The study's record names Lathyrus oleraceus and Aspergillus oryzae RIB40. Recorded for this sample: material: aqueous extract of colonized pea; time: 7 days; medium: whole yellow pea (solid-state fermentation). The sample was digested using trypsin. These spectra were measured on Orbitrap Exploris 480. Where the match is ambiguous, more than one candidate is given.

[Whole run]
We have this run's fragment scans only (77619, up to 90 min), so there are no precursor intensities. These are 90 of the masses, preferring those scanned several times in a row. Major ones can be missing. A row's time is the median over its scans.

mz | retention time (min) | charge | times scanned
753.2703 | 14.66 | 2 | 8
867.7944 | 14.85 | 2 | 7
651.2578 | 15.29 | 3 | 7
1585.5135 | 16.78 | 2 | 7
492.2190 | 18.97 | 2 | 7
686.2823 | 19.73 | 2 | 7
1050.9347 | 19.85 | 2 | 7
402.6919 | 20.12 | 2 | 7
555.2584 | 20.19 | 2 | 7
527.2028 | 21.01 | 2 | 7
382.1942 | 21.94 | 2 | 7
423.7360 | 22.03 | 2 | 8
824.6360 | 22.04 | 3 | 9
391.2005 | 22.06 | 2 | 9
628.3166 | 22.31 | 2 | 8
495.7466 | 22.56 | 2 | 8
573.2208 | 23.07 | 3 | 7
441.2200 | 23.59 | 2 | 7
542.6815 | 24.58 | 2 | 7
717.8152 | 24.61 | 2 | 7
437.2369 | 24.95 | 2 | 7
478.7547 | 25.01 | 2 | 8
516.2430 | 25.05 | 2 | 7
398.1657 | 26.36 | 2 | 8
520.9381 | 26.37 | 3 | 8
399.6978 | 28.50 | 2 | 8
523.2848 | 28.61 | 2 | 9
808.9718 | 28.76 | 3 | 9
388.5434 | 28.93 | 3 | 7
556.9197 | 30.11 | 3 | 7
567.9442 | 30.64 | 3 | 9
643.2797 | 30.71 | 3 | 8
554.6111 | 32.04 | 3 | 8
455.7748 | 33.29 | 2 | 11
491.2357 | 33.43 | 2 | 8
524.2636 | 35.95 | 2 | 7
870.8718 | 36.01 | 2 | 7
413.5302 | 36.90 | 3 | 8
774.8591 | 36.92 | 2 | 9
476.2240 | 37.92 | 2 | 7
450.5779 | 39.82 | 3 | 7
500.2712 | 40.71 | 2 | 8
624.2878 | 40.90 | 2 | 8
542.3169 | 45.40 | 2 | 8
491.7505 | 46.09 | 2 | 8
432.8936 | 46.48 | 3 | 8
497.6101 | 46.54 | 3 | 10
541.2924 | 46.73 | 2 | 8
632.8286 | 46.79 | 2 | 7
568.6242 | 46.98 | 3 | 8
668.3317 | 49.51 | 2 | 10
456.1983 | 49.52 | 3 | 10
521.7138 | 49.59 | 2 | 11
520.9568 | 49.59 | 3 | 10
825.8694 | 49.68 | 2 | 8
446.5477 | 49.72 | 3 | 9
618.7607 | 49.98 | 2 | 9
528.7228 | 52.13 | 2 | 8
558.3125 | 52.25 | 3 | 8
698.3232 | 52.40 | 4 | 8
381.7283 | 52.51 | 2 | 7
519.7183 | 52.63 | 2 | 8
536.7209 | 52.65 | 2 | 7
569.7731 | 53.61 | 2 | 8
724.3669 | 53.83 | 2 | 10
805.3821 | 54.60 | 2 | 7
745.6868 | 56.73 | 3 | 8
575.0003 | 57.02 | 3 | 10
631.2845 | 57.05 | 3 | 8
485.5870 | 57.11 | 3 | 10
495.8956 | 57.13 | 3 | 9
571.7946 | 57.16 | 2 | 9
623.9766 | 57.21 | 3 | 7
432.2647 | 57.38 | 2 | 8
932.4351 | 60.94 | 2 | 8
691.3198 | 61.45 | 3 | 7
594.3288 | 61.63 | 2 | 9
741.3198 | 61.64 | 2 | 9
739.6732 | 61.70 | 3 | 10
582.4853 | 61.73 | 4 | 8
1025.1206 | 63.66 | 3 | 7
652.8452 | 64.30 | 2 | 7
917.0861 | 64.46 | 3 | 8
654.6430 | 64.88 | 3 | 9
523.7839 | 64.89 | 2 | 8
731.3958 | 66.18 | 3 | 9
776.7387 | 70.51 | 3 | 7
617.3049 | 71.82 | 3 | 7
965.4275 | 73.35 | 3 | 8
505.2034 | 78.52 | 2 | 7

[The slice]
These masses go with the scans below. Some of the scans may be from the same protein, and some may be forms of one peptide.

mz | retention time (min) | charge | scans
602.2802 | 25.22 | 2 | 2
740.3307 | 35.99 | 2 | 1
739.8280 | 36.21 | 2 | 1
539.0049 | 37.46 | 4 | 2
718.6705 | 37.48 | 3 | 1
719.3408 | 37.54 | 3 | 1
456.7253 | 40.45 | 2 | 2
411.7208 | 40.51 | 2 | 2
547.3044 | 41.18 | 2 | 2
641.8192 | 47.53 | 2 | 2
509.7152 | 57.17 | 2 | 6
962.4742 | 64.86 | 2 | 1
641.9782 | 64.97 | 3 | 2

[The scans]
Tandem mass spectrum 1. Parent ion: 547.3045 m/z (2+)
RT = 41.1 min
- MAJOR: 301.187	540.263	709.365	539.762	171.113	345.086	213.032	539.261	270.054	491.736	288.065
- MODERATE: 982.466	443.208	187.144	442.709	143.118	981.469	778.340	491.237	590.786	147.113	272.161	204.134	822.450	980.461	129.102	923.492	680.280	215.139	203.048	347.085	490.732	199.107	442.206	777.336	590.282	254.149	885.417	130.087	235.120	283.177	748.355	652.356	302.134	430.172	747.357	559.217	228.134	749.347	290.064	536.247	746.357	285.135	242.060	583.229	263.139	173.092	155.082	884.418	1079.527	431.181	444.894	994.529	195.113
Peaks accounted for:
709.365  y7+
822.450  y8+ +I
923.492  y9+ +T
994.529  y10+ +A
171.113  b2+ +VA
272.161  b3+ +T
254.149  b3-H2O+
143.118  a2+
Sequences that fit: {"VATIGSATFAR": "90%"}
Protein: DNA, SC111 (AO090701000344, Q2U8P6)

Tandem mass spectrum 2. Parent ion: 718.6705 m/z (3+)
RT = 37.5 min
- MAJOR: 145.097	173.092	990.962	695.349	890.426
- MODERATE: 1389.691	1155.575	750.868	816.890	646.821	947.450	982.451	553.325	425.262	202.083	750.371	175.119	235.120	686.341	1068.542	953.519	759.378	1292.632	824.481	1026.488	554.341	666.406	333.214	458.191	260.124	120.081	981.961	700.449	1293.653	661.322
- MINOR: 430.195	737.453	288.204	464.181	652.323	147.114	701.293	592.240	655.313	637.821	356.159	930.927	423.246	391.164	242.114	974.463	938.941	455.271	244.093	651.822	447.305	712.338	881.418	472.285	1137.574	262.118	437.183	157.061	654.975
Peaks accounted for:
175.119  y1+ +R
288.204  y2+ +L
425.262  y3+ +H
553.325  y4+ +Q
666.406  y5+ +L
737.453  y6+ +A
824.481  y7+ +S
953.519  y8+ +E
1068.542  y9+ +D
1155.575  y10+ +S
1292.632  y11+ +H
646.821  y11++
1389.691  y12+ +P
695.349  y12++
759.378  y13++ +Q
816.890  y14++ +D
890.426  y15++ +F
947.450  y16++ +N
990.962  y17++ +S
1026.488  y18++ +A
173.092  b2+ +TA
260.124  b3+ +S
1137.574  y10-H2O+
637.821  y11-H2O++
686.341  y12-H2O++
750.371  y13-H2O++
750.868  y13-NH3++
881.418  y15-H2O++
938.941  y16-NH3++
981.961  y17-H2O++
982.451  y17-NH3++
242.114  b3-H2O+
356.159  b4-H2O+
592.240  b11-NH3++
145.097  a2+
712.338  parent-H2O+++
202.083  int. SN
235.120  int. PH
244.093  int. DQ
262.118  int. NF
391.164  int. FDQ
464.181  int. SNFD
120.081  immonium F
Sequences that fit: {"TASNFDQPHSDESALQHLR with an M+1 precursor": "99%"}
Protein: DNA, SC111 (AO090701000344, Q2U8P6)

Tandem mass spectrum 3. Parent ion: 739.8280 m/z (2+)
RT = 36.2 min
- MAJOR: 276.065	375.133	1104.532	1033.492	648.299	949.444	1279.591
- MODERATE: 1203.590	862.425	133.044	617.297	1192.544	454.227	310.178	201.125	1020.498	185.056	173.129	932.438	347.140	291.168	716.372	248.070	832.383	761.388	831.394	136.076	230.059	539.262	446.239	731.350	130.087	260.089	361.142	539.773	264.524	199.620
Peaks accounted for:
291.168  y3+ +SGK
454.227  y4+ +Y
617.297  y5+ +Y
716.372  y6+ +V
831.394  y7+ +D
932.438  y8+ +T
1033.492  y9+ +T
1104.532  y10+ +A
1203.590  y11+ +V
276.065  b2+ +C(+57.02)D
375.133  b3+ +V
130.087  y1-NH3+
133.044  a1+
248.070  a2+
347.140  a3+
136.076  immonium Y
Sequences that fit: {"C(+57.02)DVATTDVYYSGK": "99%"}
Protein: DNA, SC111 (AO090701000344, Q2U8P6)
Probably mixed in: VTSGDASTISDEAAR (2+), giving b2+ 201.125, y4+ 446.239, y6+ 648.299, y7+ 761.388, y10+ 1020.498, y12+ 1192.544, y13+ 1279.591

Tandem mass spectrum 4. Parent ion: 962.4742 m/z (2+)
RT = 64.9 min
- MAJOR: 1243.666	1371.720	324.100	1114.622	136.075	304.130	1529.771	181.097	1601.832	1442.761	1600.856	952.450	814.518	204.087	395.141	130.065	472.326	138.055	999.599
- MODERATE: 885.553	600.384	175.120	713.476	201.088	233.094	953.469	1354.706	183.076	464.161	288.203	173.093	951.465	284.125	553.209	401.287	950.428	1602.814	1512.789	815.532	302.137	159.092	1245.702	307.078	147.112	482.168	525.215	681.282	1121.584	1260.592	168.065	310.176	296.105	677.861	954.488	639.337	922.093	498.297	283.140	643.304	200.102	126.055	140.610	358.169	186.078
Peaks accounted for:
175.120  y1+ +R
288.203  y2+ +L
401.287  y3+ +L
472.326  y4+ +A
600.384  y5+ +Q
713.476  y6+ +L
814.518  y7+ +T
885.553  y8+ +A
999.599  y9+ +N
1114.622  y10+ +D
1243.666  y11+ +E
1371.720  y12+ +Q
1442.761  y13+ +A
1529.771  y14+ +S
1600.856  y15+ +A
324.100  b2+ +YC(+57.02)
395.141  b3+ +A
482.168  b4+ +S
553.209  b5+ +A
1354.706  y12-NH3+
677.861  y12-NH3++
1512.789  y14-NH3+
464.161  b4-H2O+
296.105  a2+
525.215  a5+
953.469  parent-H2O++
173.093  int. AT
200.102  int. AQ
136.075  immonium Y
Sequences that fit: {"YC(+57.02)ASAQEDNATLQALLR": "90%"}
Protein: DNA, SC111 (AO090701000344, Q2U8P6)

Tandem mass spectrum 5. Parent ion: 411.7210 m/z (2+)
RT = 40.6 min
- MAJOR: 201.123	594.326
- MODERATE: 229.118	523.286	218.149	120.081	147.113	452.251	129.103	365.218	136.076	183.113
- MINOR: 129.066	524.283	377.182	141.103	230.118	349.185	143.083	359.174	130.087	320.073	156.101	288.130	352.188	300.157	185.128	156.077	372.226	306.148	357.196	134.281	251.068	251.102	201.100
Peaks accounted for:
147.113  y1+ +K
218.149  y2+ +A
365.218  y3+ +F
452.251  y4+ +S
523.286  y5+ +A
594.326  y6+ +A
229.118  b2+ +DL
300.157  b3+ +A
129.103  y1-H2O+
130.087  y1-NH3+
201.123  a2+
143.083  int. AA
185.128  int. LA
306.148  int. ASF
377.182  int. AASF
120.081  immonium F
Sequences that fit: {"DLAASFAK": "99%"}
Protein: DNA, SC111 (AO090701000344, Q2U8P6)

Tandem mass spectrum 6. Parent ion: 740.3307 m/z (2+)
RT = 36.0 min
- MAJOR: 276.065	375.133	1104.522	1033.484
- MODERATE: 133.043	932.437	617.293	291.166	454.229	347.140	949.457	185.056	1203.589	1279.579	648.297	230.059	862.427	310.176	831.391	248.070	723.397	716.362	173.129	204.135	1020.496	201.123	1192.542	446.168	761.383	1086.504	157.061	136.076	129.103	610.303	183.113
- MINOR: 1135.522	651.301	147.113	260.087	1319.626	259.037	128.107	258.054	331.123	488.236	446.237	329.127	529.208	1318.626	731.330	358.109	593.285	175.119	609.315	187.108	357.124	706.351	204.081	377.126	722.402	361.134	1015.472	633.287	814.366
Peaks accounted for:
147.113  y1+ +K
204.135  y2+ +G
291.166  y3+ +S
454.229  y4+ +Y
617.293  y5+ +Y
716.362  y6+ +V
831.391  y7+ +D
932.437  y8+ +T
1033.484  y9+ +T
1104.522  y10+ +A
1203.589  y11+ +V
1318.626  y12+ +D
276.065  b2+ +C(+57.02)D
375.133  b3+ +V
446.168  b4+ +A
129.103  y1-H2O+
187.108  y2-NH3+
814.366  y7-NH3+
1015.472  y9-H2O+
1086.504  y10-H2O+
651.301  y12-NH3++
258.054  b2-H2O+
357.124  b3-H2O+
529.208  b5-H2O+
133.043  a1+
248.070  a2+
347.140  a3+
136.076  immonium Y
1319.626  y12+ isotope
Sequences that fit: {"C(+57.02)DVATTDVYYSGK with an M+1 precursor": "99%"}
Protein: DNA, SC111 (AO090701000344, Q2U8P6)

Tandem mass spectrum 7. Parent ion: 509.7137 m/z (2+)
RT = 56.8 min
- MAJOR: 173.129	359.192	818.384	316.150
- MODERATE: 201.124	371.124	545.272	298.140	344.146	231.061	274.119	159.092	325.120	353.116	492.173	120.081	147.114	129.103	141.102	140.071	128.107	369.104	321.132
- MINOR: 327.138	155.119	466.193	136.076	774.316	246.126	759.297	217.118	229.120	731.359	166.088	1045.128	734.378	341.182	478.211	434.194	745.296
Peaks accounted for: none made
Sequences that fit: none found

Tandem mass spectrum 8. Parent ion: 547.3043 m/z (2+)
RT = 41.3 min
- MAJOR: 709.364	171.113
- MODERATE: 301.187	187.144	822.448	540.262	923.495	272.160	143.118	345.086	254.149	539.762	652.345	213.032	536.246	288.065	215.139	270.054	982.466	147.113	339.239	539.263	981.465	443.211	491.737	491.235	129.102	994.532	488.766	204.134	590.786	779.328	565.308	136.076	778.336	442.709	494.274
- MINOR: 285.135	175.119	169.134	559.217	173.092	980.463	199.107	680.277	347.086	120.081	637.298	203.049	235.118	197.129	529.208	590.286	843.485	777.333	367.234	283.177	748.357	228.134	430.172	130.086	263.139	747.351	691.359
The same precursor as scan 1 and at about the same time. Recurring here: that scan's b2+, b3+, y7+, y8+, y9+ and y10+.
Peaks accounted for:
175.119  y1+ +R
494.274  y4+ +TFA
565.308  y5+ +A
652.345  y6+ +S
709.364  y7+ +G
822.448  y8+ +I
923.495  y9+ +T
994.532  y10+ +A
171.113  b2+ +VA
272.160  b3+ +T
691.359  y7-H2O+
488.766  y10-H2O++
254.149  b3-H2O+
367.234  b4-H2O+
143.118  a2+
173.092  int. AT
187.144  int. TI-CO
197.129  int. TI-H2O
215.139  int. TI
120.081  immonium F
Sequences that fit: {"VATIGSATFAR": "99%"}
Protein: DNA, SC111 (AO090701000344, Q2U8P6)

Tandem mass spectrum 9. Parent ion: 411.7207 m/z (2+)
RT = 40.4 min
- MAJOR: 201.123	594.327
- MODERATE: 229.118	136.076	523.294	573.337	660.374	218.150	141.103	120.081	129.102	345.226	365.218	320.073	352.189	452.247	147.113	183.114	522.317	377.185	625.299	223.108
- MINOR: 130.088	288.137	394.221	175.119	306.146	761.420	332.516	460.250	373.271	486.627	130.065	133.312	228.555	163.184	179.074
The same precursor as scan 5 and at about the same time. Recurring here: scan 5's b2+, y1+, y2+, y3+, y4+, y5+ and y6+.
Peaks accounted for:
147.113  y1+ +K
218.150  y2+ +A
365.218  y3+ +F
452.247  y4+ +S
523.294  y5+ +A
594.327  y6+ +A
229.118  b2+ +DL
129.102  y1-H2O+
130.088  y1-NH3+
201.123  a2+
288.137  int. ASF-H2O
306.146  int. ASF
377.185  int. AASF
120.081  immonium F
Sequences that fit: {"DLAASFAK": "99%"}
Protein: DNA, SC111 (AO090701000344, Q2U8P6)

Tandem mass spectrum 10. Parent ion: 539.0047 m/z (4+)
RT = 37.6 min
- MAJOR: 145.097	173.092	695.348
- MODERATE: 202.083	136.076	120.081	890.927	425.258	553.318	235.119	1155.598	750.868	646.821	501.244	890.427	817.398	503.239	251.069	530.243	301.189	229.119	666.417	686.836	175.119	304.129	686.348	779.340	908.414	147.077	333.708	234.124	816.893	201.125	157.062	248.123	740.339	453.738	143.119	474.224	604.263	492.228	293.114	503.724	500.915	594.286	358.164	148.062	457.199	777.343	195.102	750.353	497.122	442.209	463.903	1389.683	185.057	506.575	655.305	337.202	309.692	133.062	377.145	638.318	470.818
Peaks accounted for:
175.119  y1+ +R
425.258  y3+ +HL
553.318  y4+ +Q
666.417  y5+ +L
333.708  y5++
646.821  y11++
1389.683  y12+ +P
695.348  y12++
463.903  y12+++
816.893  y14++ +DQ
890.427  y15++ +F
474.224  y16++++ +N
173.092  b2+ +TA
638.318  y11-NH3++
686.348  y12-H2O++
686.836  y12-NH3++
750.868  y13-NH3++
145.097  a2+
202.083  int. SN
235.119  int. PH
377.145  int. NFD
120.081  immonium F
817.398  y14++ isotope
890.927  y15++ isotope
Sequences that fit: {"TASNFDQPHSDESALQHLR": "99%"}
Protein: DNA, SC111 (AO090701000344, Q2U8P6)

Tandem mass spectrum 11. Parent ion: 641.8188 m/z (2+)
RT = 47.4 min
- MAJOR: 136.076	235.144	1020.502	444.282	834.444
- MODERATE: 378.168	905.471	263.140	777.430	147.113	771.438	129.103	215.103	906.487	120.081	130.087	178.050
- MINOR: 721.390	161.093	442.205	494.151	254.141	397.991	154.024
Peaks accounted for:
147.113  y1+ +K
444.282  y4+ +PSI
834.444  y8+
905.471  y9+ +A
1020.502  y10+ +D
263.140  b2+ +YV
378.168  b3+ +D
129.103  y1-H2O+
130.087  y1-NH3+
235.144  a2+
215.103  int. VD
120.081  immonium F
136.076  immonium Y
Sequences that fit: {"YVDAGGFEPSIK": "90%"}
Protein: DNA, SC111 (AO090701000344, Q2U8P6)

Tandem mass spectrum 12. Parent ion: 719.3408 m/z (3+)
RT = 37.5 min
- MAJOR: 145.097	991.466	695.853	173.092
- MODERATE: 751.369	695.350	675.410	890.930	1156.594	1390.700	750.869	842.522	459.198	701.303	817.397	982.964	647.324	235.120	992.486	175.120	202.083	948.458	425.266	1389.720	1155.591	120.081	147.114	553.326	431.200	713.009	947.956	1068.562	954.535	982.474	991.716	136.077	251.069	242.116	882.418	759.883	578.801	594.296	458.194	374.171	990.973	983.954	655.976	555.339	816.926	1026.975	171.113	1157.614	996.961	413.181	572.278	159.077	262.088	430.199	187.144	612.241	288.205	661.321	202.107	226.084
Peaks accounted for:
175.120  y1+ +R
288.205  y2+ +L
425.266  y3+ +H
553.326  y4+ +Q
1068.562  y9+
1155.591  y10+ +S
1389.720  y12+ +PH
695.350  y12++
759.883  y13++ +Q(+0.98)
817.397  y14++ +D
890.930  y15++ +F
947.956  y16++ +N
991.466  y17++ +S
1026.975  y18++ +A
173.092  b2+ +TA
374.171  b4+ +SN
750.869  y13-H2O++
751.369  y13-NH3++
882.418  y15-NH3++
982.474  y17-H2O++
982.964  y17-NH3++
242.116  b3-H2O+
145.097  a2+
713.009  parent-NH3+++
159.077  int. AS
202.083  int. SN
235.120  int. PH
120.081  immonium F
695.853  y12++ isotope
948.458  y16++ isotope
1156.594  y10+ isotope
Sequences that fit: {"TASNFDQ(+0.98)PHSDESALQHLR with an M+2 precursor": "85%"}
Protein: DNA, SC111 (AO090701000344, Q2U8P6)

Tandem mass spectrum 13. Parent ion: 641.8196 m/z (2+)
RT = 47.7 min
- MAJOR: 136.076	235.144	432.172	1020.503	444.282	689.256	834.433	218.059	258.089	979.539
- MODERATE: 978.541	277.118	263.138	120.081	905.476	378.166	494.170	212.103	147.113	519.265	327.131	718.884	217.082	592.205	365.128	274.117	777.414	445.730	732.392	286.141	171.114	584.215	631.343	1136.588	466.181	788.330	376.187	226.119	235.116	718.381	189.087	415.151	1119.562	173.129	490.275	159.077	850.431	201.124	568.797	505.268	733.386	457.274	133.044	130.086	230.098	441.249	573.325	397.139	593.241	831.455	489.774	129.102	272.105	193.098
The same precursor as scan 11 and at about the same time. Shared peaks include scan 11's b2+, b3+, y1+, y4+, y8+, y9+ and y10+.
Peaks accounted for:
147.113  y1+ +K
444.282  y4+ +PSI
573.325  y5+ +E
777.414  y7+ +GF
834.433  y8+ +G
905.476  y9+ +A
1020.503  y10+ +D
1119.562  y11+ +V
263.138  b2+ +YV
378.166  b3+ +D
129.102  y1-H2O+
130.086  y1-NH3+
235.144  a2+
173.129  int. SI-CO
201.124  int. SI
277.118  int. FE
286.141  int. VDA
120.081  immonium F
136.076  immonium Y
Sequences that fit: {"YVDAGGFEPSIK": "99%"}
Protein: DNA, SC111 (AO090701000344, Q2U8P6)

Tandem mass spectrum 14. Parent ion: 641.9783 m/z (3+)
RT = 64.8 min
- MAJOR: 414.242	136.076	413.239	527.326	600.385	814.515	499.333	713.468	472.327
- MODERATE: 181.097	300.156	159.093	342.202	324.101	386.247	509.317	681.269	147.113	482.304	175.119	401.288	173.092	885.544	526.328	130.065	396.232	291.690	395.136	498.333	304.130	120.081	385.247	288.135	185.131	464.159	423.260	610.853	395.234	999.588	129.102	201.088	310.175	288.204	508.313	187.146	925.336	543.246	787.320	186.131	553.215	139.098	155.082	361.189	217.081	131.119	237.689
Same neutral mass as scan 4, at another charge and at about the same time. The peaks in common include scan 4's y2+, y3+, y4+, y5+, y6+, y7+, y8+ and y9+.
Peaks accounted for:
175.119  y1+ +R
288.204  y2+ +L
401.288  y3+ +L
472.327  y4+ +A
600.385  y5+ +Q
713.468  y6+ +L
814.515  y7+ +T
885.544  y8+ +A
999.588  y9+ +N
324.101  b2+ +YC(+57.02)
395.136  b3+ +A
553.215  b5+ +SA
681.269  b6+ +Q
925.336  b8+ +ED
464.159  b4-H2O+
136.076  immonium Y
Sequences that fit: {"YC(+57.02)ASAQEDNATLQALLR": "99%"}
Protein: DNA, SC111 (AO090701000344, Q2U8P6)

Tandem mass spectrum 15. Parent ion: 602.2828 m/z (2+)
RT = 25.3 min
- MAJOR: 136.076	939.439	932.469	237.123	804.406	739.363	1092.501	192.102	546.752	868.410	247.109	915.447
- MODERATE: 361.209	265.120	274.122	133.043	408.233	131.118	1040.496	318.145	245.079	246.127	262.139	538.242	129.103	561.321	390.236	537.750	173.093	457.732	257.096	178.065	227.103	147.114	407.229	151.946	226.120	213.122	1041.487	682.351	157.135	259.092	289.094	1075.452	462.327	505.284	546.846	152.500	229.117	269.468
Peaks accounted for:
147.114  y1+ +K
390.236  y4+ +AAT
682.351  y6+ +YE
739.363  y7+ +G
868.410  y8+ +E
939.439  y9+ +A
1040.496  y10+ +T
265.120  b2+ +YT
129.103  y1-H2O+
247.109  b2-H2O+
318.145  b3-H2O+
237.123  a2+
136.076  immonium Y
Sequences that fit: {"YTAEGYEAATK": "99%"}
Protein: DNA, SC111 (AO090701000344, Q2U8P6)

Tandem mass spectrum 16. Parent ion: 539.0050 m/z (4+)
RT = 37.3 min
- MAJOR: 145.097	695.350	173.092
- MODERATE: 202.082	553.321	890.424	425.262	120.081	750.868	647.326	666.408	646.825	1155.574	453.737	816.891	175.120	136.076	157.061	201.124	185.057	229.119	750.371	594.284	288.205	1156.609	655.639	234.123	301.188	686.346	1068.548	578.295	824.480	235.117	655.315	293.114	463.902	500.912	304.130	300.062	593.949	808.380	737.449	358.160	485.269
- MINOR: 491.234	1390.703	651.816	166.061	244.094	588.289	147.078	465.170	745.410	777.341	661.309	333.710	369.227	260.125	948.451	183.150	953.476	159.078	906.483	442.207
Same precursor as scan 10 and at about the same time. The peaks in common include scan 10's y4+, y5+, y5++, y11++, y12++, y12+++, y14++ and y15++.
Peaks accounted for:
175.120  y1+ +R
288.205  y2+ +L
425.262  y3+ +H
553.321  y4+ +Q
666.408  y5+ +L
333.710  y5++
737.449  y6+ +A
369.227  y6++
824.480  y7+ +S
1068.548  y9+ +DE
1155.574  y10+ +S
578.295  y10++
646.825  y11++ +H
695.350  y12++ +P
463.902  y12+++
816.891  y14++ +DQ
890.424  y15++ +F
593.949  y15+++
173.092  b2+ +TA
260.125  b3+ +S
686.346  y12-H2O++
750.371  y13-H2O++
750.868  y13-NH3++
808.380  y14-NH3++
145.097  a2+
159.078  int. AS
202.082  int. SN
244.094  int. DQ
120.081  immonium F
594.284  y15+++ isotope
647.326  y11++ isotope
Sequences that fit: {"TASNFDQPHSDESALQHLR": "99%"}
Protein: DNA, SC111 (AO090701000344, Q2U8P6)

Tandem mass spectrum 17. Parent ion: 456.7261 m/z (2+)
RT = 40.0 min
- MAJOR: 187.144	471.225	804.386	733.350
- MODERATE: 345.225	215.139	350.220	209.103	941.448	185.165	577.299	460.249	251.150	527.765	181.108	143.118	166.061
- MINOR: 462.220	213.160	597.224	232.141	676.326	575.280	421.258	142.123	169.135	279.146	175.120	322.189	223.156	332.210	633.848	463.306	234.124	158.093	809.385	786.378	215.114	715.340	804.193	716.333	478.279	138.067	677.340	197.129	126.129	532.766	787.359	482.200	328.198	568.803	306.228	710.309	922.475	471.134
Peaks accounted for:
175.120  y1+ +R
232.141  y2+ +G
345.225  y3+ +L
209.103  b2+ +HA
158.093  y1-NH3+
215.114  y2-NH3+
328.198  y3-NH3+
181.108  a2+
Sequences that fit: {"HAAQC(+57.02)LGR": "90%"}
Protein: DNA 5'-3' helicase (AO090012000485, Q2UCR0)
Probably mixed in: TLVIHAGTDDLGR (3+), giving b2+ 215.139, y4+ 460.249, y5+ 575.280, y6+ 676.326, y7+ 733.350, y8+ 804.386, y9+ 941.448

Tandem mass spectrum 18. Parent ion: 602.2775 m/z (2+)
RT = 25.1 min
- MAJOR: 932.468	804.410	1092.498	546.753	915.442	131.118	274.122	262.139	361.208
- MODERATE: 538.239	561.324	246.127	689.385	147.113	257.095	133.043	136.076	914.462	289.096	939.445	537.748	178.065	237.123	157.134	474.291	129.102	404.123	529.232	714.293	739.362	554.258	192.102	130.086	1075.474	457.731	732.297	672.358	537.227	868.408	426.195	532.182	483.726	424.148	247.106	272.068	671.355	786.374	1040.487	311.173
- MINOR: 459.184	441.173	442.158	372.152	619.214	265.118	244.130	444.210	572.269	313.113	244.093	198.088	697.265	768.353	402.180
Same precursor as scan 15 and at about the same time. Shared peaks include that scan's b2+, y1+, y7+, y8+, y9+ and y10+.
Peaks accounted for:
147.113  y1+ +K
739.362  y7+
868.408  y8+ +E
939.445  y9+ +A
1040.487  y10+ +T
265.118  b2+ +YT
129.102  y1-H2O+
130.086  y1-NH3+
426.195  y8-NH3++
247.106  b2-H2O+
237.123  a2+
136.076  immonium Y
Sequences that fit: {"YTAEGYEAATK": "90%"}
Protein: DNA, SC111 (AO090701000344, Q2U8P6)

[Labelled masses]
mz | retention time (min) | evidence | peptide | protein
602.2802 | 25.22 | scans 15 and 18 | YTAEGYEAATK | DNA, SC111 (Q2U8P6)
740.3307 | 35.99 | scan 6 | C(+57.02)DVATTDVYYSGK with an M+1 precursor | DNA, SC111 (Q2U8P6)
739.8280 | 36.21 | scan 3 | C(+57.02)DVATTDVYYSGK | DNA, SC111 (Q2U8P6)
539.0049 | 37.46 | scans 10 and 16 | TASNFDQPHSDESALQHLR | DNA, SC111 (Q2U8P6)
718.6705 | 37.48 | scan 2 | TASNFDQPHSDESALQHLR with an M+1 precursor | DNA, SC111 (Q2U8P6)
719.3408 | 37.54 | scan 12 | TASNFDQ(+0.98)PHSDESALQHLR with an M+2 precursor | DNA, SC111 (Q2U8P6)
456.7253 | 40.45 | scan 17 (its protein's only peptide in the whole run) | HAAQC(+57.02)LGR | DNA 5'-3' helicase (Q2UCR0) (rests on one peptide)
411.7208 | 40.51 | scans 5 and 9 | DLAASFAK | DNA, SC111 (Q2U8P6)
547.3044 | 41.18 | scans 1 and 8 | VATIGSATFAR | DNA, SC111 (Q2U8P6)
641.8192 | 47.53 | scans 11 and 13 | YVDAGGFEPSIK | DNA, SC111 (Q2U8P6)
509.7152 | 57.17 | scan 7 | unknown | -
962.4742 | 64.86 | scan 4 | YC(+57.02)ASAQEDNATLQALLR | DNA, SC111 (Q2U8P6)
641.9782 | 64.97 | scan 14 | YC(+57.02)ASAQEDNATLQALLR | DNA, SC111 (Q2U8P6)

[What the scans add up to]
- Scans 1, 2, 3, 4, 5, 6, 8, 9, 10, 11, 12, 13, 14, 15, 16 and 18: 7 peptides of DNA, SC111 (AO090701000344, Q2U8P6). These scans cover residues 131-141, 194-201, 218-228, 235-247, 267-283 and 300-330 of its 401 residues.